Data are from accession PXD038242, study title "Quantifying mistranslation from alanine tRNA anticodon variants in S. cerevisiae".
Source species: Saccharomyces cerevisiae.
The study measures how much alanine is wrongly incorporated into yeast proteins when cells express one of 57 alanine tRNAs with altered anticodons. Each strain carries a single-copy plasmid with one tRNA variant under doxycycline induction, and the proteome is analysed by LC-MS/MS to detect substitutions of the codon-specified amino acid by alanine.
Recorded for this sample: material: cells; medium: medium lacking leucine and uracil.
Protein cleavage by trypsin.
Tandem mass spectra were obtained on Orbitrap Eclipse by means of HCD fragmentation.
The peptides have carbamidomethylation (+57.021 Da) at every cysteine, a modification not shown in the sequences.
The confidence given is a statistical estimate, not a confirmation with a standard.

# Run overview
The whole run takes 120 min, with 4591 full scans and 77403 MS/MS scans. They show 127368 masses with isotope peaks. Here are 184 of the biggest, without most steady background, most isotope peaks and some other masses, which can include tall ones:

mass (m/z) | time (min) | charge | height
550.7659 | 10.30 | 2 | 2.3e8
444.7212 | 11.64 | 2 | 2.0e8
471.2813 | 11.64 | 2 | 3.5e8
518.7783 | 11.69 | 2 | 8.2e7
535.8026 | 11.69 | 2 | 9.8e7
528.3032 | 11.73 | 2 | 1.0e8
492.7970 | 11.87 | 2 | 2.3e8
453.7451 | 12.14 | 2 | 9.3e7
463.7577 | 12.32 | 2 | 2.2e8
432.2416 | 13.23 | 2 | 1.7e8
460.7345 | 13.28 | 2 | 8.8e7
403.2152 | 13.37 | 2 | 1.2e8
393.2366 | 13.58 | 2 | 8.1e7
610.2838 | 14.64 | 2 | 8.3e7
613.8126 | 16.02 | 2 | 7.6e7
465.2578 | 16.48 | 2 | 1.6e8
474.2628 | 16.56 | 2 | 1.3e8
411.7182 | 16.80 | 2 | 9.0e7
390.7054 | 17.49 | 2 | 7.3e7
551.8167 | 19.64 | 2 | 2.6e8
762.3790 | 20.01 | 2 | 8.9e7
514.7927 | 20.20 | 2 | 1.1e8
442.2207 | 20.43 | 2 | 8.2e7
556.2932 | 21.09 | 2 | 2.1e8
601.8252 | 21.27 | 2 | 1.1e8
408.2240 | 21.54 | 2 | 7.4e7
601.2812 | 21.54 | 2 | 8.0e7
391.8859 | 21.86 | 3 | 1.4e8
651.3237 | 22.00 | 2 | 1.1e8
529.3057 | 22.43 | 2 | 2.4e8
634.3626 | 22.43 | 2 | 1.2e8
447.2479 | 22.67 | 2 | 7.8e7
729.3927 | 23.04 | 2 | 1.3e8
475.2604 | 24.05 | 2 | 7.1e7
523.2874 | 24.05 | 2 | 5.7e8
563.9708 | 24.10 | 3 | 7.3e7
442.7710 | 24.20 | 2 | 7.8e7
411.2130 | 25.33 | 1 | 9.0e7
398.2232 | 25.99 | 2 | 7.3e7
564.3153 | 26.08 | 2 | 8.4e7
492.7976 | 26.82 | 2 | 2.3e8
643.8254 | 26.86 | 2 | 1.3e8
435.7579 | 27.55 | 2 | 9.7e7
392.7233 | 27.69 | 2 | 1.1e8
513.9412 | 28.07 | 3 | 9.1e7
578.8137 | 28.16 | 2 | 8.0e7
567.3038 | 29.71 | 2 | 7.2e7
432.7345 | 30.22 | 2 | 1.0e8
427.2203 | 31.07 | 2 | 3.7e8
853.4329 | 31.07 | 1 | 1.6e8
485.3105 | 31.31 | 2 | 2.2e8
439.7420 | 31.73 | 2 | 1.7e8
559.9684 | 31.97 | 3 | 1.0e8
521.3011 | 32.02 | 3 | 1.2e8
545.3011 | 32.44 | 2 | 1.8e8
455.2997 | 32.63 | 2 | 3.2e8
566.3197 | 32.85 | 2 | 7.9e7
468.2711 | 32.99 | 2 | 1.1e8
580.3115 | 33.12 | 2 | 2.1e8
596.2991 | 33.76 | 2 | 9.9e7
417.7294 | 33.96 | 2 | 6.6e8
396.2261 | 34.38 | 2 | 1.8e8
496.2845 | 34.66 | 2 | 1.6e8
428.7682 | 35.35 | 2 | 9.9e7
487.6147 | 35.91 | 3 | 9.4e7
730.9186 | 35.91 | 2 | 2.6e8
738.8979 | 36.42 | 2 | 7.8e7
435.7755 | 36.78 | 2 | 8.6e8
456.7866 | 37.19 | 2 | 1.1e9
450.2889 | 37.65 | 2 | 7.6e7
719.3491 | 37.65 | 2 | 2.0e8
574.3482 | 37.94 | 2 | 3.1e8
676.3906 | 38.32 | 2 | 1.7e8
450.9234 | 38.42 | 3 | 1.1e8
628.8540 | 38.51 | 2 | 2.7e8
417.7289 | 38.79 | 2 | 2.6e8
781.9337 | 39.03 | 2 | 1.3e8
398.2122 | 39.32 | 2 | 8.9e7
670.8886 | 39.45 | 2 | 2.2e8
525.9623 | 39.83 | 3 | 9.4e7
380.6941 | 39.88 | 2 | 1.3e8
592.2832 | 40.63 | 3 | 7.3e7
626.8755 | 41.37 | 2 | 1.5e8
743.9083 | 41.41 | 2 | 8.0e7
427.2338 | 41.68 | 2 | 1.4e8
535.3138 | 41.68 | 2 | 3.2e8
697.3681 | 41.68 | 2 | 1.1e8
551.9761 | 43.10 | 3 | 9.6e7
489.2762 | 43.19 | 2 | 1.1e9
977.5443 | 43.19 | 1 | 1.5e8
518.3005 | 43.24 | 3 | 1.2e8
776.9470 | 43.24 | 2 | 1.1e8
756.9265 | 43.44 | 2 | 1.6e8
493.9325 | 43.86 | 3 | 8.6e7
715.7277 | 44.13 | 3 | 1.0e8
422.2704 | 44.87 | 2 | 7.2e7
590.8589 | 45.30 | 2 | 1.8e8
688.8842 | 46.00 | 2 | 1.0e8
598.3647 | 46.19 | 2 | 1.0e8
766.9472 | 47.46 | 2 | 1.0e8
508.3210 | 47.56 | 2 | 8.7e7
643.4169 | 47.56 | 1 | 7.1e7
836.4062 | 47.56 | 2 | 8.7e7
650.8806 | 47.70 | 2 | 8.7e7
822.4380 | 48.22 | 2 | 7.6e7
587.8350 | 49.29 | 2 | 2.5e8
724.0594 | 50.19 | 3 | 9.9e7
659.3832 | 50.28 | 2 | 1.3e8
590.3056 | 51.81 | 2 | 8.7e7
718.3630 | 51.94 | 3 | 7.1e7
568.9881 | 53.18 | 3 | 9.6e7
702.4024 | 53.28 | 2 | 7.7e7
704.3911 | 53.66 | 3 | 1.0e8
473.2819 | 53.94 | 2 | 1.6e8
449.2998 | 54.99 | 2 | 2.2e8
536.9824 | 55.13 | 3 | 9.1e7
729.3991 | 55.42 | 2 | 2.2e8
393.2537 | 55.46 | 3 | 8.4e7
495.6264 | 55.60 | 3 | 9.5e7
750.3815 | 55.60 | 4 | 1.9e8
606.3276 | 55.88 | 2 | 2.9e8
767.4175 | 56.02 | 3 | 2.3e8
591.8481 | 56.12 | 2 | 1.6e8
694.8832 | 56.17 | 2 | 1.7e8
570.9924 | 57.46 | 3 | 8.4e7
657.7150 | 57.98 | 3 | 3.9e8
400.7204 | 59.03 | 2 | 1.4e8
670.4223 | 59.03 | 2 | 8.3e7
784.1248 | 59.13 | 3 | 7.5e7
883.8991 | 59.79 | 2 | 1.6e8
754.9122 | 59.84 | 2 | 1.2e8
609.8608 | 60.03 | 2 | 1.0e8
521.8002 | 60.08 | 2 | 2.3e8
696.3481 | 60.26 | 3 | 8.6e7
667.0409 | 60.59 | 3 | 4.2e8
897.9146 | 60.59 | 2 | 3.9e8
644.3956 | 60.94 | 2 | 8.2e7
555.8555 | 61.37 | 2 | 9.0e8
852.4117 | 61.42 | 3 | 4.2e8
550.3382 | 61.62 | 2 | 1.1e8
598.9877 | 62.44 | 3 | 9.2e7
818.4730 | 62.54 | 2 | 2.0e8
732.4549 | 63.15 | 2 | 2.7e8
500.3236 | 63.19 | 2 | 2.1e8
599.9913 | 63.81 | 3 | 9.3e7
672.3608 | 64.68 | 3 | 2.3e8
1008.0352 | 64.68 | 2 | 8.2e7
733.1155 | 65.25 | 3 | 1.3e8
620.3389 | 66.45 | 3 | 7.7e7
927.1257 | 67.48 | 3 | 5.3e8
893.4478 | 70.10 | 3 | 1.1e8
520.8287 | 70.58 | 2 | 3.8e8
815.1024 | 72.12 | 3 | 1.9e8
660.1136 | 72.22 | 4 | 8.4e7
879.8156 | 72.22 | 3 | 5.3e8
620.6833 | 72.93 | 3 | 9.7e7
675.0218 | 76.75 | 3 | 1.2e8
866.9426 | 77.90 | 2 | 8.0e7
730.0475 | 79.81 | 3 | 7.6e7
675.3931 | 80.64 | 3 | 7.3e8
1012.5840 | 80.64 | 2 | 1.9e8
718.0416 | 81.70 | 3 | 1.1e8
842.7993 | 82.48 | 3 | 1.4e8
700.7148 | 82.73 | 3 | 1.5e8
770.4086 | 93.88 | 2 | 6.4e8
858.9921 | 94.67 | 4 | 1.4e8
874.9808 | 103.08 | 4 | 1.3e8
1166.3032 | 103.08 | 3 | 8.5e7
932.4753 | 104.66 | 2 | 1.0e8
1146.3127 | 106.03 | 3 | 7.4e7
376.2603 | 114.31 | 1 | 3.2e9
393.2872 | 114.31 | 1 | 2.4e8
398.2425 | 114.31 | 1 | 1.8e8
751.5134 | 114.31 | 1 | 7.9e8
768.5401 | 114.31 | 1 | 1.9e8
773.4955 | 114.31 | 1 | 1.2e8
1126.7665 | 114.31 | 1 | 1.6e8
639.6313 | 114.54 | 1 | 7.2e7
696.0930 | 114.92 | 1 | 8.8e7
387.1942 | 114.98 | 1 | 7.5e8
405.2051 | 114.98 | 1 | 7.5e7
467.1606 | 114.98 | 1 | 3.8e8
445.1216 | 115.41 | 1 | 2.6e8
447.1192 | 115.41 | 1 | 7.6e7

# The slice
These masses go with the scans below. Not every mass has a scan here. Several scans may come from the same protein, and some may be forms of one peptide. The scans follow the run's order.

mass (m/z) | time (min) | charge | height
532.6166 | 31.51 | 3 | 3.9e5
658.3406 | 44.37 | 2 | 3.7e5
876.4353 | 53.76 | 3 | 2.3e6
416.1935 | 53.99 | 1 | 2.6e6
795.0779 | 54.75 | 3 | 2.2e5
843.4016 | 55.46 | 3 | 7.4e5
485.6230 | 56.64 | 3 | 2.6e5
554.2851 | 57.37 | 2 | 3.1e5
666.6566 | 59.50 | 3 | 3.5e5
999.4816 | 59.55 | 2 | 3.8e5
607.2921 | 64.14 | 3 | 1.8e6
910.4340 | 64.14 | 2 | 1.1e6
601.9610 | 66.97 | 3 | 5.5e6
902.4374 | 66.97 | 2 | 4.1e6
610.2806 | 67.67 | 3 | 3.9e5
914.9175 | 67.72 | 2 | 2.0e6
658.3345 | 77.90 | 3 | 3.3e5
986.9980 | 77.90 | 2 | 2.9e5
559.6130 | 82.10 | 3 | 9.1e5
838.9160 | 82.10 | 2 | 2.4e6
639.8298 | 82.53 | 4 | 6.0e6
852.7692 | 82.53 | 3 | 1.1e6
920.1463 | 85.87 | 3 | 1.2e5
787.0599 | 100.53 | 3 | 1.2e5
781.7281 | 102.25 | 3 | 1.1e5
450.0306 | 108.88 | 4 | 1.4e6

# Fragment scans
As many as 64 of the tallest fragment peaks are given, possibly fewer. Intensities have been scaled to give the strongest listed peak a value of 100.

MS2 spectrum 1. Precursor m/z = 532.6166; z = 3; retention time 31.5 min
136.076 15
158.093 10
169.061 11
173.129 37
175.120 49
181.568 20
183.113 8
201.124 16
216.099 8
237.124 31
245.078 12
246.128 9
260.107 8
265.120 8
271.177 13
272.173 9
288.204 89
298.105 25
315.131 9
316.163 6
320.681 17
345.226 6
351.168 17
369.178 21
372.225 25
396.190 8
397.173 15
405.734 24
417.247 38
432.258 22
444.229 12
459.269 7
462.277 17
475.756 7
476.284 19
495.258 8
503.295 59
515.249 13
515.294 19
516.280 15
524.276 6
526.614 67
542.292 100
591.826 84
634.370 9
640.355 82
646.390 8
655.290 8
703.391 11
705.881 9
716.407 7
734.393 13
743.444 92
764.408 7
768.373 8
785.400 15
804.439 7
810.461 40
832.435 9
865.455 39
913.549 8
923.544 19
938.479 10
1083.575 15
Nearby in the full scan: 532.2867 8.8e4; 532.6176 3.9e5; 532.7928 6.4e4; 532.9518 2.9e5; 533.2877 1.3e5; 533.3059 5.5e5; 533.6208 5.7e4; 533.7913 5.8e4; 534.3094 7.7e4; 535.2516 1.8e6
Peptide candidates: {"QGEVVCLK(ac)HASK(ac)R": "90%"}
Protein: Dolichyl-phosphate-mannose--protein mannosyltransferase 3 (PMT3, P47190)
Fragment annotation:
a2: 158.093
b2-NH3: 169.061
y1: 175.120
VC internal: 260.107
b3-NH3: 298.105
b3: 315.131
y5 2+: 320.681
y2: 345.226
b4-H2O: 396.190
b4-NH3: 397.173
y6 2+: 405.734
y3: 432.258
CLK(ac) internal: 444.229
y7 2+: 462.277
b5-H2O: 495.258
y4: 503.295
parent-H2O 3+: 526.614
y8 2+: 542.292
y9 2+: 591.826
y5: 640.355
b6-H2O: 655.290
y11 2+: 705.881
y12 2+: 734.393
b7-H2O: 768.373
y6: 810.461
y7: 923.544
b8-H2O: 938.479
y8: 1083.575

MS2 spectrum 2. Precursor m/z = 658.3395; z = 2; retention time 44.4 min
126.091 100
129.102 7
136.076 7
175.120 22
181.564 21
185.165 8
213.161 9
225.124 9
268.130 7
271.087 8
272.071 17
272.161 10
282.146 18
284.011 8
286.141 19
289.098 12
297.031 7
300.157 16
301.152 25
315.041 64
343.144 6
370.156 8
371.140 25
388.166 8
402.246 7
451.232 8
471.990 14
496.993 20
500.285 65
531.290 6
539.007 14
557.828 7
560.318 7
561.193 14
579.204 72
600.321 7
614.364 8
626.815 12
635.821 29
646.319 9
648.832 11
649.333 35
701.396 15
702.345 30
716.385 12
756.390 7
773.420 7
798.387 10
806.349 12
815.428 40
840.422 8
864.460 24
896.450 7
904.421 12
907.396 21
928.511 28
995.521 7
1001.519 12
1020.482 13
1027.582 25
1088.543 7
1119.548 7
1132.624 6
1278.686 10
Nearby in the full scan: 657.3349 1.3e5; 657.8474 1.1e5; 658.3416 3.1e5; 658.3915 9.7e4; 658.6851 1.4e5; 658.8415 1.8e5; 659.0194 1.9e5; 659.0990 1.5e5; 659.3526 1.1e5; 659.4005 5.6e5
Peptide candidates: {"QCVILSDPVER": "99%"}
Protein: Dolichyl-phosphate-mannose--protein mannosyltransferase 3 (PMT3, P47190)
Fragment annotation:
y1: 175.120
b2-H2O: 271.087
b2-NH3: 272.071
b2: 289.098
b3-H2O: 370.156
b3-NH3: 371.140
b3: 388.166
y4: 500.285
parent-H2O 2+: 649.333
y6: 702.345
b7-H2O: 798.387
y7: 815.428
y8: 928.511
y9: 1027.582

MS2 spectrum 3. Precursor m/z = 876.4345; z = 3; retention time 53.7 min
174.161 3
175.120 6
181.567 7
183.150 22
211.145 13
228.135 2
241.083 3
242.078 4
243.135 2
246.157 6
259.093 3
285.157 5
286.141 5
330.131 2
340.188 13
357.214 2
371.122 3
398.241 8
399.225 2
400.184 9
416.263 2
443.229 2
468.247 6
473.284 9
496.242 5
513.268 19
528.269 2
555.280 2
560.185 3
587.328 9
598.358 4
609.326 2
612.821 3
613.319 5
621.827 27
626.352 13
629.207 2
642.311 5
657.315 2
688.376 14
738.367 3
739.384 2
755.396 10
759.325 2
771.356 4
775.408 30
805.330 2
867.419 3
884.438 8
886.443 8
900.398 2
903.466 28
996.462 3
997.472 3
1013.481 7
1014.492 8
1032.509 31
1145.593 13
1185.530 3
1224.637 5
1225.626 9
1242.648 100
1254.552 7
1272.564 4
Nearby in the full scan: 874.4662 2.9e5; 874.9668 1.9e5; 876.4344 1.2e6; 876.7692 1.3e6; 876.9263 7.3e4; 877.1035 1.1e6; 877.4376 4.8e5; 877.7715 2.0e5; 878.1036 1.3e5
Peptide candidates: {"INK(ac)DIEEEGDSIPLEQSTNGK(ac)AR": "90%"}
Protein: Arginine--tRNA ligase, cytoplasmic (YDR341C, Q05506)
Fragment annotation:
y1: 175.120
IP-CO internal: 183.150
IP internal: 211.145
b2: 228.135
EE-H2O internal: 241.083
IE internal: 243.135
y2: 246.157
EE internal: 259.093
NK(ac) internal: 285.157
K(ac)D internal: 286.141
PLE internal: 340.188
b3: 398.241
K(ac)DI internal: 399.225
NK(ac)D internal: 400.184
y3: 416.263
y8-H2O 2+: 443.229
PLEQ internal: 468.247
y4: 473.284
b4-NH3: 496.242
b4: 513.268
K(ac)DIE internal: 528.269
PLEQS internal: 555.280
y5: 587.328
a5: 598.358
b5-NH3: 609.326
y11-H2O 2+: 612.821
y11-NH3 2+: 613.319
y11 2+: 621.827
b5: 626.352
y6: 688.376
b6-NH3: 738.367
b6: 755.396
y7: 775.408
b7-NH3: 867.419
b7: 884.438
y8-NH3: 886.443
y8: 903.466
b8-NH3: 996.462
b8-NH3 isotope: 997.472
b8: 1013.481
y9-H2O: 1014.492
y9: 1032.509
y10: 1145.593
b10: 1185.530
y11-H2O: 1224.637
y11-NH3: 1225.626
y11: 1242.648
b11-H2O: 1254.552
b11: 1272.564

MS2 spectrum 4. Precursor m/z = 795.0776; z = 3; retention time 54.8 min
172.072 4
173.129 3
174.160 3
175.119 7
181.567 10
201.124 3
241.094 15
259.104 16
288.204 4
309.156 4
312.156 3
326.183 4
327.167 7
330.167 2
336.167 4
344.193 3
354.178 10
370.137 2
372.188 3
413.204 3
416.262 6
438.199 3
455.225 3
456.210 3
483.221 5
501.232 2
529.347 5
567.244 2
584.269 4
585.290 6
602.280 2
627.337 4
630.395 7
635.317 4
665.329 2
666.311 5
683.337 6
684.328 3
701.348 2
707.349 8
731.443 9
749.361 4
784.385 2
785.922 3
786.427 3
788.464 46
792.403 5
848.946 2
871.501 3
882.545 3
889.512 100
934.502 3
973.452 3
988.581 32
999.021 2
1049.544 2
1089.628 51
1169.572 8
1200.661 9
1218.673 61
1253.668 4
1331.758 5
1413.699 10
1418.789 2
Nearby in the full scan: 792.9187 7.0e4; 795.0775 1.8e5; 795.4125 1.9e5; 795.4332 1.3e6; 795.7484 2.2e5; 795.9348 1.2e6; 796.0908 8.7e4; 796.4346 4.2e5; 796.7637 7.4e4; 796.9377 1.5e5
Peptide candidates: {"ASQTEK(ac)LK(ac)PFPVSHNPSFER": "35%"}
Protein: UDP-N-acetylglucosamine transferase subunit ALG13 (ALG13, P53178), if the peptide is right
Fragment annotation:
y1: 175.119
y5-H2O 2+: 309.156
y10 2+: 585.290
y5: 635.317
y12 2+: 707.349
y6: 749.361
y13 2+: 792.403
y14 2+: 848.946
y8: 973.452
y10: 1169.572
y12: 1413.699

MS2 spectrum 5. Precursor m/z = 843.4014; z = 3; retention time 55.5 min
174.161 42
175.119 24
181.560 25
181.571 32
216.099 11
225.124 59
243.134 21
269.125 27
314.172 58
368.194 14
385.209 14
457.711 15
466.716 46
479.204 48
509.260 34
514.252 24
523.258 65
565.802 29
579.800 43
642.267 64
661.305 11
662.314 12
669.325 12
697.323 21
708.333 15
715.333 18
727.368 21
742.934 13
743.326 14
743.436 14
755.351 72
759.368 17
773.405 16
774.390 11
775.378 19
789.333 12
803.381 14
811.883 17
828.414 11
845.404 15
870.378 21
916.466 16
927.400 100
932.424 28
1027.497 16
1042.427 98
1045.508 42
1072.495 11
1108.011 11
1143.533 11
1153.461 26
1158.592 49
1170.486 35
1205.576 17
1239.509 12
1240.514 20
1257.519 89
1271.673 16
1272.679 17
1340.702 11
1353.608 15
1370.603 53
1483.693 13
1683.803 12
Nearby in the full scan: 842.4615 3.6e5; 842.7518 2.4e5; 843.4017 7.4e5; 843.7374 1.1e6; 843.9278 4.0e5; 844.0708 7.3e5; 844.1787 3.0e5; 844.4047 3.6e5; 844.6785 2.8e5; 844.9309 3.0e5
Peptide candidates: {"(ac)-SIAAGEHHSLILSQDGDLYSCGR": "90%"}
Protein: Guanine nucleotide exchange factor SRM1 (SRM1, P21827)
Fragment annotation:
y1: 175.119
SQ internal: 216.099
b2-H2O: 225.124
b2: 243.134
b3: 314.172
b4: 385.209
b9-H2O 2+: 457.711
b9 2+: 466.716
y4: 479.204
b10-H2O 2+: 514.252
b10 2+: 523.258
b11 2+: 579.800
y5: 642.267
b7: 708.333
y6: 755.351
y7: 870.378
y8: 927.400
b9: 932.424
b10-H2O: 1027.497
y9: 1042.427
b10: 1045.508
y19 2+: 1072.495
y20 2+: 1108.011
y21 2+: 1143.533
y10-NH3: 1153.461
b11: 1158.592
y10: 1170.486
y11-H2O: 1239.509
y11: 1257.519
b12: 1271.673
b12 isotope: 1272.679
b13-H2O: 1340.702
y12: 1370.603
y13: 1483.693
y15: 1683.803

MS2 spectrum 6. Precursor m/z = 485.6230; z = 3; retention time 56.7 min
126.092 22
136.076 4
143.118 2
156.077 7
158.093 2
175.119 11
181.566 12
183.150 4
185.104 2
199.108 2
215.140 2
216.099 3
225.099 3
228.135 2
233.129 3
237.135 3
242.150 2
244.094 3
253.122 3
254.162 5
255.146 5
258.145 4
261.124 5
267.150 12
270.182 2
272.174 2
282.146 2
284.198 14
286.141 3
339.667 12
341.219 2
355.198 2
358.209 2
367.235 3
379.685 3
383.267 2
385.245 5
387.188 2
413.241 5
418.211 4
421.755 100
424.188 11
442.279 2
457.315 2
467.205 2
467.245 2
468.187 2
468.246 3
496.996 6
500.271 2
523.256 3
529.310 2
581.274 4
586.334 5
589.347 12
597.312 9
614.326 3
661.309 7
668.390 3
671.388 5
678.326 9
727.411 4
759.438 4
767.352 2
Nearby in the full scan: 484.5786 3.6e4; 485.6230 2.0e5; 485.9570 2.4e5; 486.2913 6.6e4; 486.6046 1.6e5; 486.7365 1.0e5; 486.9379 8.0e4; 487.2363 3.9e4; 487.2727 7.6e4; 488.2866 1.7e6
Peptide candidates: {"LK(ac)TLDPRPFGLR": "90%"}
Protein: Guanine nucleotide exchange factor SRM1 (SRM1, P21827)
Fragment annotation:
imm K(ac)-NH3: 126.092
imm K(ac): 143.118
y1-NH3: 158.093
y1: 175.119
TL internal: 215.140
PR internal: 254.162
b2: 284.198
b3-H2O: 367.235
b3: 385.245
y7-NH3 2+: 413.241
y7 2+: 421.755
K(ac)TLD internal: 500.271
y10 2+: 586.334
y5: 589.347
PRPFGL internal: 668.390
y11 2+: 671.388

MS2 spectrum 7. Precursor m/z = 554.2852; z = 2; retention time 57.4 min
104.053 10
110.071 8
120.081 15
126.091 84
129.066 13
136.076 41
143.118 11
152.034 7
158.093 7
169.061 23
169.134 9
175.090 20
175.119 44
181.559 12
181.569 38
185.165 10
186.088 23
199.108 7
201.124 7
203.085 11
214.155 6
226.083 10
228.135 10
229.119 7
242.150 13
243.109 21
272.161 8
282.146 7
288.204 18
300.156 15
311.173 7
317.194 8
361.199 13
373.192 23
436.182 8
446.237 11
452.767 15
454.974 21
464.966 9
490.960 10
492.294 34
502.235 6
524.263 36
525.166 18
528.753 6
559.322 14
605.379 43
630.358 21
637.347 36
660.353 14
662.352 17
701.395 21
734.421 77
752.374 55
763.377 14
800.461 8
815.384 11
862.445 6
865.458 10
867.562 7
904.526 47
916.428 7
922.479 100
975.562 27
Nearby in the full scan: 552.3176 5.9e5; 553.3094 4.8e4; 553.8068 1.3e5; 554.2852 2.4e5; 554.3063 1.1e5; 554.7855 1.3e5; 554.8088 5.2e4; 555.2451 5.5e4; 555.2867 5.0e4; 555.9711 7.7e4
Peptide candidates: {"GQGLDIYWR": "99%"}
Protein: Geranylgeranyl pyrophosphate synthase BTS1 (BTS1, Q12051)
Fragment annotation:
imm Y: 136.076
a2: 158.093
b2-NH3: 169.061
y1: 175.119
b2: 186.088
b3-NH3: 226.083
b3: 243.109
y2: 361.199
y3: 524.263
y4: 637.347
y5: 752.374
y6: 865.458
b8-NH3: 916.428
y7: 922.479

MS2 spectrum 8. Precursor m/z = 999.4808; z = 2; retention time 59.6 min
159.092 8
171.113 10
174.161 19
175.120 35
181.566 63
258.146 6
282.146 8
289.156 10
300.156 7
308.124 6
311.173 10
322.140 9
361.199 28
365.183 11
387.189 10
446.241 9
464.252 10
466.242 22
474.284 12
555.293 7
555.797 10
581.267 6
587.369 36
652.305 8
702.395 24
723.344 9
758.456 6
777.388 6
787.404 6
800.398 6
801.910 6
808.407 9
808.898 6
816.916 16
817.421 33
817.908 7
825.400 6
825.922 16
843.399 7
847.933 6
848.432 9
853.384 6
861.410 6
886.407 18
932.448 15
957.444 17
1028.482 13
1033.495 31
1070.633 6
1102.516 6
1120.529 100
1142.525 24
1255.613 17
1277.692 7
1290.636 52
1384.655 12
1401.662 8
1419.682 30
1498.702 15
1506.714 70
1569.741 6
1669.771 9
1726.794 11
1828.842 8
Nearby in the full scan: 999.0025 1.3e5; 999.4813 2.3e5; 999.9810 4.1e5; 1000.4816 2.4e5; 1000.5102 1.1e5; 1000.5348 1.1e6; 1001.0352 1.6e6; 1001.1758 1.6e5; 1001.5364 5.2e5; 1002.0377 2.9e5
Peptide candidates: {"VATGYSEK(ac)STDDDLIWR": "99%"}
Protein: Dolichyl-phosphate-mannose--protein mannosyltransferase 3 (PMT3, P47190)
Fragment annotation:
imm W: 159.092
b2: 171.113
y1: 175.120
K(ac)S internal: 258.146
EK(ac)-H2O internal: 282.146
EK(ac) internal: 300.156
GYS internal: 308.124
b4-H2O: 311.173
TGY internal: 322.140
y2: 361.199
SEK(ac) internal: 387.189
y3: 474.284
y4: 587.369
y5: 702.395
y6-NH3: 800.398
y6: 817.421
b8-NH3: 861.410
y7: 932.448
y8: 1033.495
y9-H2O: 1102.516
y9: 1120.529
y10: 1290.636
y11-H2O: 1401.662
y11: 1419.682
y12: 1506.714
y13: 1669.771
y14: 1726.794

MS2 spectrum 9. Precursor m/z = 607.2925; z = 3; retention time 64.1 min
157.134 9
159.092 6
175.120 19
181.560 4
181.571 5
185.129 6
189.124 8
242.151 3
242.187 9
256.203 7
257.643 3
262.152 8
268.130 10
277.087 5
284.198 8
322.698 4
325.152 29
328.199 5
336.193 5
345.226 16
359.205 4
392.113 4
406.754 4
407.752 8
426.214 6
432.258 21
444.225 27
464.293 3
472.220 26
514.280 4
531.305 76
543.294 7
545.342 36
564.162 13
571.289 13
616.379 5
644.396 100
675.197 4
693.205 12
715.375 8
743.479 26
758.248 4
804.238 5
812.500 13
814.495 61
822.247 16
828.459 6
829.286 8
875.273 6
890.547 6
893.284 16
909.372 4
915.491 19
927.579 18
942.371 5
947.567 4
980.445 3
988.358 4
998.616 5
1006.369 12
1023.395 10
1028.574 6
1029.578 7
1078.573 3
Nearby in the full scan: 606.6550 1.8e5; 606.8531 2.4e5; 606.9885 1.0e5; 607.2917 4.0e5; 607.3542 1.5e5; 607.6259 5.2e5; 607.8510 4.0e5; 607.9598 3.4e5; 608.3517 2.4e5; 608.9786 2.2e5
Peptide candidates: {"M(ox)EDGDEEALK(ac)IWK(ac)R": "90%"}
Protein: Arginine--tRNA ligase, cytoplasmic (YDR341C, Q05506)
Fragment annotation:
AL-CO internal: 157.134
imm W: 159.092
y1: 175.120
AL internal: 185.129
LK(ac)-CO internal: 256.203
y3-NH3 2+: 257.643
b2: 277.087
LK(ac) internal: 284.198
y4 2+: 322.698
y2-NH3: 328.199
y2: 345.226
b3: 392.113
y5 2+: 407.752
y6 2+: 464.293
y3-NH3: 514.280
y3: 531.305
b5: 564.162
y4: 644.396
b6-H2O: 675.197
b6: 693.205
b7-CH4SO: 758.248
b7-H2O: 804.238
y5: 814.495
b7: 822.247
b8-CH4SO: 829.286
b8-H2O: 875.273
b8: 893.284
y6: 927.579
b9-CH4SO: 942.371
b9-H2O: 988.358
y7: 998.616
b9: 1006.369

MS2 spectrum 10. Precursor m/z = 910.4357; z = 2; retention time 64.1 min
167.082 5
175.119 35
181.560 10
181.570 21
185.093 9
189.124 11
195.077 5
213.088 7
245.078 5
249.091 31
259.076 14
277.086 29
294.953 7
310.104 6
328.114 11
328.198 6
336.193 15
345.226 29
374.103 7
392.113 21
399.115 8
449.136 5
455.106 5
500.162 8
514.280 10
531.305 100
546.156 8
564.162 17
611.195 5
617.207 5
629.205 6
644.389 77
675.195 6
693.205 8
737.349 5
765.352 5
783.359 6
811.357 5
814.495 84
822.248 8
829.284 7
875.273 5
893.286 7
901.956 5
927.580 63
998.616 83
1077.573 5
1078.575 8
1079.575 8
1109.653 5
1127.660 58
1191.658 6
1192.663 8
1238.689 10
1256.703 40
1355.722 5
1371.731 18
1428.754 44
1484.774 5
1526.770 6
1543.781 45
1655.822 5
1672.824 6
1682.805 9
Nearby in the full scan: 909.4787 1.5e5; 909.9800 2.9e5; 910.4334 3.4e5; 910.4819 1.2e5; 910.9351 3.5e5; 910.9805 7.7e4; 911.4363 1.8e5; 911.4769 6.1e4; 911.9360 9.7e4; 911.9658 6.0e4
The same neutral mass as scan 9, in a different charge state and at about the same time. The peaks in common include scan 9's b8, y1, y2, y3, y4, y5, y6 and y7.
Peptide candidates: {"M(ox)EDGDEEALK(ac)IWK(ac)R": "90%"}
Protein: Arginine--tRNA ligase, cytoplasmic (YDR341C, Q05506)
Fragment annotation:
y1: 175.119
b2-CH4SO: 213.088
ED internal: 245.078
a2: 249.091
b2-H2O: 259.076
b2: 277.086
b3-CH4SO: 328.114
y2-NH3: 328.198
y2: 345.226
b3-H2O: 374.103
b3: 392.113
b4: 449.136
b5-CH4SO: 500.162
y3-NH3: 514.280
y3: 531.305
b5-H2O: 546.156
b5: 564.162
b6-CH4SO: 629.205
y4: 644.389
b6-H2O: 675.195
b6: 693.205
y5: 814.495
b7: 822.248
b8-CH4SO: 829.284
b8-H2O: 875.273
b8: 893.286
y6: 927.580
y7: 998.616
y8-H2O: 1109.653
y8: 1127.660
y9-H2O: 1238.689
y9: 1256.703
y10: 1371.731
y11: 1428.754
y12: 1543.781
y13: 1672.824

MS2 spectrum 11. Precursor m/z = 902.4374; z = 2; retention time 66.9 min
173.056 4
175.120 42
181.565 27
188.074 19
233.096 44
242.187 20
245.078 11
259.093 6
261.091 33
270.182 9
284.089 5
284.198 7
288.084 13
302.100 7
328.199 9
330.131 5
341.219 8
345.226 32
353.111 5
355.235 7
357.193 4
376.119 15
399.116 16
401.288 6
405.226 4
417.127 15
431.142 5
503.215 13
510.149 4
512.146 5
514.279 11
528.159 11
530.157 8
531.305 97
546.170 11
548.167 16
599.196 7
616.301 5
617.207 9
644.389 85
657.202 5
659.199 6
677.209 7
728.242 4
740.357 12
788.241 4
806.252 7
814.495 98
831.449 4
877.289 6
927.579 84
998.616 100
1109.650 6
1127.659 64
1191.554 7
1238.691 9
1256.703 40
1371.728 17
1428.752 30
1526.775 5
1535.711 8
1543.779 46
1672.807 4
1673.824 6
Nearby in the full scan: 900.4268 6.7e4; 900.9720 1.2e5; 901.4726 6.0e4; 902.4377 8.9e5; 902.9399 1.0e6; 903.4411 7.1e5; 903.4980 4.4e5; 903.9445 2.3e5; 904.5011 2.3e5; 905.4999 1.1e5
Against scan 9, this peptide measures about 16.00 Da lighter. The peaks in common include that scan's y1, y2, y3, y4, y5, y6 and y7. Moved by the same mass: scan 9's b2 to 261.091, b3 to 376.119, b5 to 548.167, b6 to 677.209, b7 to 806.252.
Peptide candidates: {"MEDGDEEALK(ac)IWK(ac)R": "90%"}
Protein: Arginine--tRNA ligase, cytoplasmic (YDR341C, Q05506)
Fragment annotation:
DG internal: 173.056
y1: 175.120
a2: 233.096
ED internal: 245.078
EE internal: 259.093
b2: 261.091
EDG-H2O internal: 284.089
LK(ac) internal: 284.198
DGD internal: 288.084
EDG internal: 302.100
y2-NH3: 328.199
EEA internal: 330.131
y2: 345.226
ALK(ac) internal: 355.235
WK(ac) internal: 357.193
b3: 376.119
EDGD internal: 417.127
GDEE internal: 431.142
y3-NH3: 514.279
b5-H2O: 530.157
y3: 531.305
b5: 548.167
y4: 644.389
b6-H2O: 659.199
b6: 677.209
b7-H2O: 788.241
b7: 806.252
y5: 814.495
b8: 877.289
y6: 927.579
y7: 998.616
y8-H2O: 1109.650
y8: 1127.659
y9-H2O: 1238.691
y9: 1256.703
y10: 1371.728
y11: 1428.752
y12: 1543.779
y13: 1672.807
y13 isotope: 1673.824

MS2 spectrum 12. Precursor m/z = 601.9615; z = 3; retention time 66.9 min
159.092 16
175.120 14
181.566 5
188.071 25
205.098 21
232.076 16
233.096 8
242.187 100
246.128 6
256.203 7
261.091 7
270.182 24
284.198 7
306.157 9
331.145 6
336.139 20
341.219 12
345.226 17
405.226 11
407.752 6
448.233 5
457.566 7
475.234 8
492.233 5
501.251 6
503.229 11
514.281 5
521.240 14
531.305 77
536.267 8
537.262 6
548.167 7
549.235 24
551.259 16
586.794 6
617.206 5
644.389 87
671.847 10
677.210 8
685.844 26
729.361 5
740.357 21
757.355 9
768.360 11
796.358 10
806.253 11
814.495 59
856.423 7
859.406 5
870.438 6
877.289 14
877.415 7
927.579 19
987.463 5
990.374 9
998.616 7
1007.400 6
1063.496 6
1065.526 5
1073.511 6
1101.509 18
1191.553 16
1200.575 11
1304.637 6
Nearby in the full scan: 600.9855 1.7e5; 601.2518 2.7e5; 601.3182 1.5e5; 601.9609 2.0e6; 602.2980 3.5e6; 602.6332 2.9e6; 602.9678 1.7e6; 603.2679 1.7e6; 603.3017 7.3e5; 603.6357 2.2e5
The same neutral mass as scan 11, at another charge and at about the same time. The peaks in common include that scan's b8, y1, y2, y3, y4, y5, y6 and y7.
Peptide candidates: {"MEDGDEEALK(ac)IWK(ac)R": "90%"}
Protein: Arginine--tRNA ligase, cytoplasmic (YDR341C, Q05506)
Fragment annotation:
imm W: 159.092
y1: 175.120
a2: 233.096
b2: 261.091
y2: 345.226
y5 2+: 407.752
y3-NH3: 514.281
y3: 531.305
b5: 548.167
y4: 644.389
b6: 677.210
b7: 806.253
y5: 814.495
b8: 877.289
y6: 927.579
b9: 990.374
y7: 998.616

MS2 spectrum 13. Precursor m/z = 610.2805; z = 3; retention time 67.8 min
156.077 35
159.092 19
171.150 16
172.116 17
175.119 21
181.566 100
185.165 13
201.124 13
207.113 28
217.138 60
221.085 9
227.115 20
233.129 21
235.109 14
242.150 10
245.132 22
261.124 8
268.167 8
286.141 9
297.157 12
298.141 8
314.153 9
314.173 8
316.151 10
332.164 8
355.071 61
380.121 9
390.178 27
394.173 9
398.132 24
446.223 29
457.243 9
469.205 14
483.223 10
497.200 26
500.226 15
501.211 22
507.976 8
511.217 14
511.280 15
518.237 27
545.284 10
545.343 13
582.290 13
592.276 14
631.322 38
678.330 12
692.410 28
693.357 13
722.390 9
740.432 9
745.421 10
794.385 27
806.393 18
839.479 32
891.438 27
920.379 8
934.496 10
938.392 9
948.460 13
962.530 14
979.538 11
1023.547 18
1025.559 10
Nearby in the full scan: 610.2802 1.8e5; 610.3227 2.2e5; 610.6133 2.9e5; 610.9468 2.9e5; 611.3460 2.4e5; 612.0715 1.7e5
Peptide candidates: {"MLSFEGDTGPYLQYAH": "99%"}
Protein: Arginine--tRNA ligase, cytoplasmic (YDR341C, Q05506)
Fragment annotation:
y1: 156.077
a2: 217.138
y2: 227.115
b2: 245.132
b3-H2O: 314.153
b3: 332.164
y3: 390.178
y7 2+: 446.223
y4-H2O: 500.226
y4-NH3: 501.211
y4: 518.237
y5: 631.322
y6: 794.385
y7: 891.438
b9-H2O: 920.379
b9: 938.392
y8: 948.460

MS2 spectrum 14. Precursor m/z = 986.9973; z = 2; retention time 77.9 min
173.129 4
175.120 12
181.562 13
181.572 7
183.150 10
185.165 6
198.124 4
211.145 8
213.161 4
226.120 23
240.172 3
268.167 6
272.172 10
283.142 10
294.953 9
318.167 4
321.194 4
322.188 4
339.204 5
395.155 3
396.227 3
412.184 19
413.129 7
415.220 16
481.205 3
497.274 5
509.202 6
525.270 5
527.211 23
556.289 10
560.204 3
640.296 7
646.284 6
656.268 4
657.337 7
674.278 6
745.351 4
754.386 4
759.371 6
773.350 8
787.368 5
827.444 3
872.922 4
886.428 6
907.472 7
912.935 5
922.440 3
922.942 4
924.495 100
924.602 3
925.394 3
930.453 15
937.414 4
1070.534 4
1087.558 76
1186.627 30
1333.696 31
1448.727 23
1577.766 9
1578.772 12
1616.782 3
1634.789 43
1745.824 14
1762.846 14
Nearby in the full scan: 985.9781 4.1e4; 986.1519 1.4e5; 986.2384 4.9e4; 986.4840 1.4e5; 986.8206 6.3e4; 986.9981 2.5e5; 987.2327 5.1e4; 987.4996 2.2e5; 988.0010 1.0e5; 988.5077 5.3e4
Peptide candidates: {"LPQGEDFVYPK(ac)TSFFR": "99%"}
Protein: Dolichyl-phosphate-mannose--protein mannosyltransferase 3 (PMT3, P47190)
Fragment annotation:
y1: 175.120
a2: 183.150
PQ-CO internal: 198.124
b2: 211.145
PQ internal: 226.120
PK(ac)-CO internal: 240.172
PK(ac) internal: 268.167
PQG internal: 283.142
b3-H2O: 321.194
y2: 322.188
b3: 339.204
b4: 396.227
PQGE internal: 412.184
a5: 497.274
b5: 525.270
PQGED internal: 527.211
y4: 556.289
b6: 640.296
y5: 657.337
PQGEDF internal: 674.278
a7: 759.371
b7: 787.368
y6: 827.444
y14-H2O 2+: 872.922
b8: 886.428
y7-NH3: 907.472
y7: 924.495
y15 2+: 930.453
y8-NH3: 1070.534
y8: 1087.558
y9: 1186.627
y10: 1333.696
y11: 1448.727
y12: 1577.766
y12 isotope: 1578.772
y13-H2O: 1616.782
y13: 1634.789
y14-NH3: 1745.824
y14: 1762.846

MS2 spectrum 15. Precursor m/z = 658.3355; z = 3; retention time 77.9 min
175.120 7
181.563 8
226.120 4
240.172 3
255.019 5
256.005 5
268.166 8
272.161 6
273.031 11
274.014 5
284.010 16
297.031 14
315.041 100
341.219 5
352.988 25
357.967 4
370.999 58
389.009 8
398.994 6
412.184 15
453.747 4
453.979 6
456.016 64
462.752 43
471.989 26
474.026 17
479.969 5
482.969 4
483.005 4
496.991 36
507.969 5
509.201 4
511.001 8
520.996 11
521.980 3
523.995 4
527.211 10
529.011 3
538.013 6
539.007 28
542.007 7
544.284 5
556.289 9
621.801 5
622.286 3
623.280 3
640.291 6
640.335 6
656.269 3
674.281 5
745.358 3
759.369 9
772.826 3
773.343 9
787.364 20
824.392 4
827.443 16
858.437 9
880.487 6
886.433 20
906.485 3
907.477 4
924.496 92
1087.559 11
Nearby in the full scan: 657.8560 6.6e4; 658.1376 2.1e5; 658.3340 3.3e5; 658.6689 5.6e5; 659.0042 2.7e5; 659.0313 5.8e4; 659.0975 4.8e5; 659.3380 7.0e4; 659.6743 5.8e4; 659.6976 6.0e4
Same neutral mass as scan 14, at another charge and at about the same time. Shared peaks include that scan's b6, b7, b8, y1, y4, y6, y7 and y8.
Peptide candidates: {"LPQGEDFVYPK(ac)TSFFR": "90%"}
Protein: Dolichyl-phosphate-mannose--protein mannosyltransferase 3 (PMT3, P47190)
Fragment annotation:
y1: 175.120
PQGE internal: 412.184
y7-H2O 2+: 453.747
y7 2+: 462.752
PQGED internal: 527.211
y8 2+: 544.284
y4: 556.289
b6-H2O: 622.286
b6: 640.291
PQGEDF internal: 674.281
a7: 759.369
b7: 787.364
y6: 827.443
a8: 858.437
b8: 886.433
y7-H2O: 906.485
y7-NH3: 907.477
y7: 924.496
y8: 1087.559

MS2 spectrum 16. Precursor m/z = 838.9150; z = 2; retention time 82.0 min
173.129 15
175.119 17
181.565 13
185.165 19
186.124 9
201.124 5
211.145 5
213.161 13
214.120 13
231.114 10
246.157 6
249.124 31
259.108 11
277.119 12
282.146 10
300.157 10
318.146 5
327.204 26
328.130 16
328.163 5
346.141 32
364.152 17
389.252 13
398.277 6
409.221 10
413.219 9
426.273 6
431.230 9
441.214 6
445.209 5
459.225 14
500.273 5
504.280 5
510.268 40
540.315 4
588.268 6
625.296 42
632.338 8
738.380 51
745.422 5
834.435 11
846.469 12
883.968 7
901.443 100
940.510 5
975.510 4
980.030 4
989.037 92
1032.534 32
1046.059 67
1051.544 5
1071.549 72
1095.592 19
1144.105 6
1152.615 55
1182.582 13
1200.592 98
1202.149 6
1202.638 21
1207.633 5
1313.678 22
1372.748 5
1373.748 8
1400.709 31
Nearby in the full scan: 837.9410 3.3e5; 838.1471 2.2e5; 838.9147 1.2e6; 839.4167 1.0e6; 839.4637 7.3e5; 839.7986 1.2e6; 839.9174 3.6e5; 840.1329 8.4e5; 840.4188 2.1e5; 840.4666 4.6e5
Peptide candidates: {"EFSIEK(ac)YIDTYAR": "99%"}
Protein: Arginine--tRNA ligase, cytoplasmic (YDR341C, Q05506)
Fragment annotation:
SI-CO internal: 173.129
y1: 175.119
SI internal: 201.124
y2: 246.157
a2: 249.124
b2-H2O: 259.108
b2: 277.119
EK(ac)-H2O internal: 282.146
EK(ac) internal: 300.157
b3-H2O: 346.141
b3: 364.152
y3: 409.221
b4-H2O: 459.225
SIEK(ac) internal: 500.273
y4: 510.268
b5-H2O: 588.268
y5: 625.296
y6: 738.380
y7: 901.443
y8: 1071.549
y9-H2O: 1182.582
y9: 1200.592
y10: 1313.678
y11: 1400.709

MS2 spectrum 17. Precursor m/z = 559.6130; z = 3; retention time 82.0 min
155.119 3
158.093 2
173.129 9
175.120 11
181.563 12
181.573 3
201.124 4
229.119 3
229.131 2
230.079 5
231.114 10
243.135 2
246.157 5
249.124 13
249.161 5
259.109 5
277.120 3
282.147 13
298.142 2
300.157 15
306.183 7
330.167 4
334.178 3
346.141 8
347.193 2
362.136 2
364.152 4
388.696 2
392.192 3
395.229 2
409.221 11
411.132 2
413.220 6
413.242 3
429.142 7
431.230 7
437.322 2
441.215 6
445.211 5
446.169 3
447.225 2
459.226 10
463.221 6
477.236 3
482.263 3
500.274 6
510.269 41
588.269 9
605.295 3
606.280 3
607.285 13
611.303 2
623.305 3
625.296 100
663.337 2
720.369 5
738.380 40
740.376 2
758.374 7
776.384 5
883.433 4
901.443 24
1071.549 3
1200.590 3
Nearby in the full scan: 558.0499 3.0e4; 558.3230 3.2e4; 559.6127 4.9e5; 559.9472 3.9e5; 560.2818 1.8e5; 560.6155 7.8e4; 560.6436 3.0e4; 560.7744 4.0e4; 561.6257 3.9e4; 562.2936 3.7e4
The same neutral mass as scan 16, in a different charge state and at about the same time. The peaks in common include scan 16's y2, y3, y4, y5, y6, y7, y8 and y9.
Peptide candidates: {"EFSIEK(ac)YIDTYAR": "99%"}
Protein: Arginine--tRNA ligase, cytoplasmic (YDR341C, Q05506)
Fragment annotation:
y1-NH3: 158.093
SI-CO internal: 173.129
y1: 175.120
SI internal: 201.124
ID internal: 229.119
y2-NH3: 229.131
IE internal: 243.135
y2: 246.157
a2: 249.124
b2-H2O: 259.109
b2: 277.120
EK(ac)-H2O internal: 282.147
EK(ac) internal: 300.157
K(ac)Y-CO internal: 306.183
SIE internal: 330.167
K(ac)Y internal: 334.178
b3-H2O: 346.141
b3: 364.152
b6 2+: 388.696
y3-NH3: 392.192
IEK(ac)-H2O internal: 395.229
y3: 409.221
IEK(ac) internal: 413.242
EK(ac)Y-H2O internal: 445.211
b4-H2O: 459.226
EK(ac)Y internal: 463.221
b4: 477.236
SIEK(ac) internal: 500.274
y4: 510.269
b5-H2O: 588.269
b5: 606.280
y5-H2O: 607.285
y5: 625.296
y6-H2O: 720.369
y6: 738.380
b6-H2O: 758.374
b6: 776.384
y7-H2O: 883.433
y7: 901.443
y8: 1071.549
y9: 1200.590

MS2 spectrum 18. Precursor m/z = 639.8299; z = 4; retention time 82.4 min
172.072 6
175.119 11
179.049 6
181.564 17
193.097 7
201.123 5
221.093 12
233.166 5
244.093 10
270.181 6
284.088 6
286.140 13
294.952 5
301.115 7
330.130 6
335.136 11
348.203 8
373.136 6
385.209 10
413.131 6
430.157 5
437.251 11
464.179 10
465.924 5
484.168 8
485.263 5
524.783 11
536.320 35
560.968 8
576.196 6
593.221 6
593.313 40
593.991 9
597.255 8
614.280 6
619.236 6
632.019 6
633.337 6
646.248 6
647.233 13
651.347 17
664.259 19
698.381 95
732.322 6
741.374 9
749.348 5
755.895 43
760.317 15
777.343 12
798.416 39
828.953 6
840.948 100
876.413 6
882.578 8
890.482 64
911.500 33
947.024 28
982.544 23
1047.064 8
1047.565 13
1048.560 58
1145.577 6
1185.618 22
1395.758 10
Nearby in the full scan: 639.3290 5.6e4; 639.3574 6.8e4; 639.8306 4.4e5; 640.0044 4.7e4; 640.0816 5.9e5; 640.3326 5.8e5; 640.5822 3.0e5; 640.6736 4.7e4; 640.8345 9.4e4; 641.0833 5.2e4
Peptide candidates: {"YGNEEALVK(ac)DPIHHLFDVYVR": "99%"}
Protein: Arginine--tRNA ligase, cytoplasmic (YDR341C, Q05506)
Fragment annotation:
GN internal: 172.072
y1: 175.119
a2: 193.097
b2: 221.093
NE internal: 244.093
VK(ac) internal: 270.181
K(ac)D internal: 286.140
GNE internal: 301.115
EEA internal: 330.130
b3: 335.136
PIH internal: 348.203
NEE internal: 373.136
VK(ac)D internal: 385.209
GNEE internal: 430.157
y3: 437.251
b4: 464.179
y11 3+: 465.924
PIHH internal: 485.263
y8 2+: 524.783
y4: 536.320
y13 3+: 560.968
b5-NH3: 576.196
b5: 593.221
y9 2+: 593.313
y14 3+: 593.991
y5-H2O: 633.337
b6-H2O: 646.248
b6-NH3: 647.233
y5: 651.347
b6: 664.259
y11 2+: 698.381
a7: 749.348
y12 2+: 755.895
b7-NH3: 760.317
b7: 777.343
y6: 798.416
y13 2+: 840.948
b8: 876.413
y14 2+: 890.482
y7: 911.500
y15 2+: 947.024
y16 2+: 982.544
y17 2+: 1047.064
y17 2+ isotope: 1047.565
y8: 1048.560
y9: 1185.618
y11: 1395.758

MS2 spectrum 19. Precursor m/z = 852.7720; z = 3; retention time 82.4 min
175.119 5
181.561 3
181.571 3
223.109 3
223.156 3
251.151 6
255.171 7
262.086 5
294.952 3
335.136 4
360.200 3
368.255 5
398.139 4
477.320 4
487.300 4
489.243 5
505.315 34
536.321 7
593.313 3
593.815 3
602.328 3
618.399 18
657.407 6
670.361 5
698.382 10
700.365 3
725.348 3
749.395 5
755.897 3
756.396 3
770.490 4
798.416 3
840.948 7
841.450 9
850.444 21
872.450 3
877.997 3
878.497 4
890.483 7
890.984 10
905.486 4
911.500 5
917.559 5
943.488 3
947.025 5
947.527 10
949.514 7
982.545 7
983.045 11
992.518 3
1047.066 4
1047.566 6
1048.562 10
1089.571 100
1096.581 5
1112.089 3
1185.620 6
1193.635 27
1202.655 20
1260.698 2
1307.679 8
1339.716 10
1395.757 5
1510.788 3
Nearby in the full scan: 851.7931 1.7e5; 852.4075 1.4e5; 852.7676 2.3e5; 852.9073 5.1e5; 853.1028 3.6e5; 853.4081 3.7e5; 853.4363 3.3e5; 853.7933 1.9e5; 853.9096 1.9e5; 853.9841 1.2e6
The same neutral mass as scan 18, at another charge and at about the same time. Shared peaks include that scan's y11, y11 2+, y12 2+, y13 2+, y14 2+, y15 2+, y16 2+ and y17 2+.
Peptide candidates: {"YGNEEALVK(ac)DPIHHLFDVYVR": "99%"}
Protein: Arginine--tRNA ligase, cytoplasmic (YDR341C, Q05506)
Fragment annotation:
y1: 175.119
b3: 335.136
y4: 536.321
y9 2+: 593.313
y9 2+ isotope: 593.815
y11 2+: 698.382
y12 2+: 755.897
y12 2+ isotope: 756.396
y6: 798.416
y13 2+: 840.948
y13 2+ isotope: 841.450
y14 2+: 890.483
y14 2+ isotope: 890.984
y7: 911.500
y15 2+: 947.025
y15 2+ isotope: 947.527
y16 2+: 982.545
y16 2+ isotope: 983.045
y17 2+: 1047.066
y17 2+ isotope: 1047.566
y8: 1048.562
y9: 1185.620
y11: 1395.757
y12: 1510.788

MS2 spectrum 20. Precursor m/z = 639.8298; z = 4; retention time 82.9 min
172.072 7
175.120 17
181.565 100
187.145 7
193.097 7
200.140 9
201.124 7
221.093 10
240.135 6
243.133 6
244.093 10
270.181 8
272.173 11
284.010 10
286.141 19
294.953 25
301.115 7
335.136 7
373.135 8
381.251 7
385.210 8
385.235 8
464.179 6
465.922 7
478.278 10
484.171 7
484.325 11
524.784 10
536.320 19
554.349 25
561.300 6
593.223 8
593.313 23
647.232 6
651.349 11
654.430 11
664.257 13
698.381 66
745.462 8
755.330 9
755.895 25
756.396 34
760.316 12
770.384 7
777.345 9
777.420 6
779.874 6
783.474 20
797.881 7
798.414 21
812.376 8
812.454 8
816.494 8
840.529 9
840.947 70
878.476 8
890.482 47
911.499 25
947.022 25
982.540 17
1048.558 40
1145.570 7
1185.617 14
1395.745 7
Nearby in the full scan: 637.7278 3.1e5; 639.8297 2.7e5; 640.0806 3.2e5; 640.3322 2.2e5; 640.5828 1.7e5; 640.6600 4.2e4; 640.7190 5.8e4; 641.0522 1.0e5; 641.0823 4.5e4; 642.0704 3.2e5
Same precursor as scan 18. Shared peaks include scan 18's y11, y11 2+, y11 3+, y12 2+, y13 2+, y14 2+, y15 2+ and y16 2+.
Peptide candidates: {"YGNEEALVK(ac)DPIHHLFDVYVR": "99%"}
Protein: Arginine--tRNA ligase, cytoplasmic (YDR341C, Q05506)
Fragment annotation:
GN internal: 172.072
y1: 175.120
a2: 193.097
b2: 221.093
NE internal: 244.093
VK(ac) internal: 270.181
K(ac)D internal: 286.141
GNE internal: 301.115
b3: 335.136
NEE internal: 373.135
VK(ac)D internal: 385.210
b4: 464.179
y11 3+: 465.922
y8 2+: 524.784
y4: 536.320
b5: 593.223
y9 2+: 593.313
b6-NH3: 647.232
y5: 651.349
b6: 664.257
y11 2+: 698.381
y12 2+: 755.895
y12 2+ isotope: 756.396
b7-NH3: 760.316
b7: 777.345
y6: 798.414
y13 2+: 840.947
y14 2+: 890.482
y7: 911.499
y15 2+: 947.022
y16 2+: 982.540
y8: 1048.558
y9: 1185.617
y11: 1395.745

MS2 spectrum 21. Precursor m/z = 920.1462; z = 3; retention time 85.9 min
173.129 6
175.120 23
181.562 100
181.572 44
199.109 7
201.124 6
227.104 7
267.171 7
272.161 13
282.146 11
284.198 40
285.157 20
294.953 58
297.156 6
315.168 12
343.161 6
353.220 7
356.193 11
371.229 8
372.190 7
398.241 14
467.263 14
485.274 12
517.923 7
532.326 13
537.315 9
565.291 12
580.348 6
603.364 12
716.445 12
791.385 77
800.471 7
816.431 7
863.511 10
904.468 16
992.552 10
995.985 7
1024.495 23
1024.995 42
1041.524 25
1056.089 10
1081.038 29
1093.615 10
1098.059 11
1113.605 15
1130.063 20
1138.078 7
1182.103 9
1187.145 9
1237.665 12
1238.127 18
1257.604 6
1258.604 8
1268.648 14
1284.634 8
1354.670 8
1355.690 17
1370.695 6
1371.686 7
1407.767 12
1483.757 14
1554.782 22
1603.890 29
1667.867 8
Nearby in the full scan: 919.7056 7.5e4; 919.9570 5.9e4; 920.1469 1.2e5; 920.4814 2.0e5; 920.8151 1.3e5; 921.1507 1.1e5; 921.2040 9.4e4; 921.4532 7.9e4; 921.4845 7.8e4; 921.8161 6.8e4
Peptide candidates: {"IK(ac)NSILGCYLAQSGK(ac)HLPEWGFR": "90%"}
Protein: Dolichyl-phosphate-mannose--protein mannosyltransferase 3 (PMT3, P47190)
Fragment annotation:
y1: 175.120
b2-NH3: 267.171
b2: 284.198
NSI-H2O internal: 297.156
NSI internal: 315.168
SILG internal: 371.229
K(ac)NS internal: 372.190
b3: 398.241
b4-H2O: 467.263
b4: 485.274
y4: 565.291
b5-H2O: 580.348
y6: 791.385
y7: 904.468
y16 2+: 995.985
y17 2+: 1024.495
y17 2+ isotope: 1024.995
y8: 1041.524
y18 2+: 1081.038
b20-NH3 2+: 1182.103
y21 2+: 1238.127
y10: 1268.648
y11: 1355.690
y12: 1483.757
y13: 1554.782
y14: 1667.867

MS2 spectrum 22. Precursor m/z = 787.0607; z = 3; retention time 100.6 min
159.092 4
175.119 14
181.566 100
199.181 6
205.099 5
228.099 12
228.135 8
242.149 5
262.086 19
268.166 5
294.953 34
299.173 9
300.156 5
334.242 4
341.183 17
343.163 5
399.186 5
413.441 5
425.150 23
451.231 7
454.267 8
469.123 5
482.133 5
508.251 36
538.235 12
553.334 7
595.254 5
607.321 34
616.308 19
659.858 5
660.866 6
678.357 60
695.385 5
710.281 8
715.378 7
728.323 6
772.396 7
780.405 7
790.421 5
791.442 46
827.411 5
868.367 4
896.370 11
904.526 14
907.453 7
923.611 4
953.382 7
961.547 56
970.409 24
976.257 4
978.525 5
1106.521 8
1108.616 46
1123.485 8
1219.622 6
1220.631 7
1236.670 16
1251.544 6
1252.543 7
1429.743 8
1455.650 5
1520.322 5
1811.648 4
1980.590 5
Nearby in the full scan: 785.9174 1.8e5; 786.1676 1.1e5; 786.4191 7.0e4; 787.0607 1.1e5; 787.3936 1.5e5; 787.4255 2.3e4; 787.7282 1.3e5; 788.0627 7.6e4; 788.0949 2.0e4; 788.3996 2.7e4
Peptide candidates: {"M(ox)NYLGDWGK(ac)QFGLLAVGFER": "99%"}
Protein: Arginine--tRNA ligase, cytoplasmic (YDR341C, Q05506)
Fragment annotation:
imm W: 159.092
y1: 175.119
FG internal: 205.099
GK(ac) internal: 228.135
b2: 262.086
K(ac)Q internal: 299.173
b3: 425.150
y3: 451.231
y4: 508.251
b4: 538.235
b5: 595.254
y5: 607.321
y6: 678.357
y12-NH3 2+: 695.385
b6: 710.281
b12 2+: 728.323
y7: 791.442
y8: 904.526
b8: 953.382
y9: 961.547
y10: 1108.616
b9: 1123.485
y11: 1236.670
b10: 1251.544
b10 isotope: 1252.543
b12: 1455.650

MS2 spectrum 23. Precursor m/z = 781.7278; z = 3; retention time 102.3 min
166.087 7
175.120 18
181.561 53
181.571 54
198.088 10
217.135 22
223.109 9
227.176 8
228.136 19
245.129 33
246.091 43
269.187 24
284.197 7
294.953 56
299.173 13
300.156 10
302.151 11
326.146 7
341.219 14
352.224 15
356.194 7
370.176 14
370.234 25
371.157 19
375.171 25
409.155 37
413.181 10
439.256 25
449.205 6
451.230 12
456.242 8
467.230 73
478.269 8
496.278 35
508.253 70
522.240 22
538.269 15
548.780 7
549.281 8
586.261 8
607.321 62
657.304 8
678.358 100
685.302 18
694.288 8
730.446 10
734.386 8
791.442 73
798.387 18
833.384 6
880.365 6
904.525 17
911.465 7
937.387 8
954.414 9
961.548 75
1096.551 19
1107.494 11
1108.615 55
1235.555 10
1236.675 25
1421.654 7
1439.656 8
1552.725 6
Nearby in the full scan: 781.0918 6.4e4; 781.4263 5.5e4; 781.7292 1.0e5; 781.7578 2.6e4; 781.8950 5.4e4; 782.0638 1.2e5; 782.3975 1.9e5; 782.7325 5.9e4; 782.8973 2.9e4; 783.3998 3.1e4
Against scan 22, this peptide measures about 16.00 Da lighter. The peaks in common include that scan's y4, y5, y6, y7, y8, y9, y10 and y11. Shifted by that mass: scan 22's b2 to 246.091, b3 to 409.155, b4 to 522.240, b6 to 694.288, b8 to 937.387.
Peptide candidates: {"MNYLGDWGK(ac)QFGLLAVGFER": "99%"}
Protein: Arginine--tRNA ligase, cytoplasmic (YDR341C, Q05506)
Fragment annotation:
y1: 175.120
LL internal: 227.176
GK(ac) internal: 228.136
b2: 246.091
GLL internal: 284.197
K(ac)Q internal: 299.173
LAVG internal: 341.219
GK(ac)Q internal: 356.194
b3: 409.155
YLGD internal: 449.205
y3: 451.230
y4: 508.253
b4: 522.240
y5: 607.321
y6: 678.358
b6: 694.288
y7: 791.442
b7: 880.365
y8: 904.525
y16 2+: 911.465
b8: 937.387
y9: 961.548
b9: 1107.494
y10: 1108.615
b10: 1235.555
y11: 1236.675
b12: 1439.656
b13: 1552.725

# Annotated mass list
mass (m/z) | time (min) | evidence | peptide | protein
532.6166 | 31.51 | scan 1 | QGEVVCLK(ac)HASK(ac)R | PMT3
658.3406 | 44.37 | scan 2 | QCVILSDPVER | PMT3
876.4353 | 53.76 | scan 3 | INK(ac)DIEEEGDSIPLEQSTNGK(ac)AR | YDR341C
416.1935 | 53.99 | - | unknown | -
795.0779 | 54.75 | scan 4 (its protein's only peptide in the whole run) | ASQTEK(ac)LK(ac)PFPVSHNPSFER (only a guess) | ALG13, if the peptide is right (rests on one peptide)
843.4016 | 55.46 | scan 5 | (ac)-SIAAGEHHSLILSQDGDLYSCGR | SRM1
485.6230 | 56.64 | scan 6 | LK(ac)TLDPRPFGLR | SRM1
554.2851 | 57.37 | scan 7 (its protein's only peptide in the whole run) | GQGLDIYWR | BTS1 (rests on one peptide)
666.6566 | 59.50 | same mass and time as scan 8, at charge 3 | VATGYSEK(ac)STDDDLIWR | PMT3
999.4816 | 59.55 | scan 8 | VATGYSEK(ac)STDDDLIWR | PMT3
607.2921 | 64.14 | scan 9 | M(ox)EDGDEEALK(ac)IWK(ac)R | YDR341C
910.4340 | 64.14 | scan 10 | M(ox)EDGDEEALK(ac)IWK(ac)R | YDR341C
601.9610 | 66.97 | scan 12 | MEDGDEEALK(ac)IWK(ac)R | YDR341C
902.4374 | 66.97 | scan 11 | MEDGDEEALK(ac)IWK(ac)R | YDR341C
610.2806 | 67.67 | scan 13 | MLSFEGDTGPYLQYAH | YDR341C
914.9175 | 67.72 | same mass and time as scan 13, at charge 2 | MLSFEGDTGPYLQYAH | YDR341C
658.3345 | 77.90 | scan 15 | LPQGEDFVYPK(ac)TSFFR | PMT3
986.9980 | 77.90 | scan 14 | LPQGEDFVYPK(ac)TSFFR | PMT3
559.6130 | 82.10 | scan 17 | EFSIEK(ac)YIDTYAR | YDR341C
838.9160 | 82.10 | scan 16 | EFSIEK(ac)YIDTYAR | YDR341C
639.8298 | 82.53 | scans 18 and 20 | YGNEEALVK(ac)DPIHHLFDVYVR | YDR341C
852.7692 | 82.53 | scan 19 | YGNEEALVK(ac)DPIHHLFDVYVR | YDR341C
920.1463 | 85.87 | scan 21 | IK(ac)NSILGCYLAQSGK(ac)HLPEWGFR | PMT3
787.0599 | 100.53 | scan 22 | M(ox)NYLGDWGK(ac)QFGLLAVGFER | YDR341C
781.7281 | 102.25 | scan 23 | MNYLGDWGK(ac)QFGLLAVGFER | YDR341C
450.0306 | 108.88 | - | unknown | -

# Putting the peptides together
- Scans 1, 2, 8, 14, 15 and 21: 5 peptides of Dolichyl-phosphate-mannose--protein mannosyltransferase 3 (PMT3, P47190). These scans cover residues 5-21, 477-512, 528-543 and 628-638 of its 753 residues.
- Scans 3, 9, 10, 11, 12, 13, 16, 17, 18, 19, 20, 22 and 23: 6 peptides of Arginine--tRNA ligase, cytoplasmic (YDR341C, Q05506). These scans cover residues 186-249, 255-268, 271-283 and 478-493 of its 607 residues.
- Scans 5 and 6: 2 peptides of Guanine nucleotide exchange factor SRM1 (SRM1, P21827). These scans cover residues 263-274 and 334-356 of its 482 residues.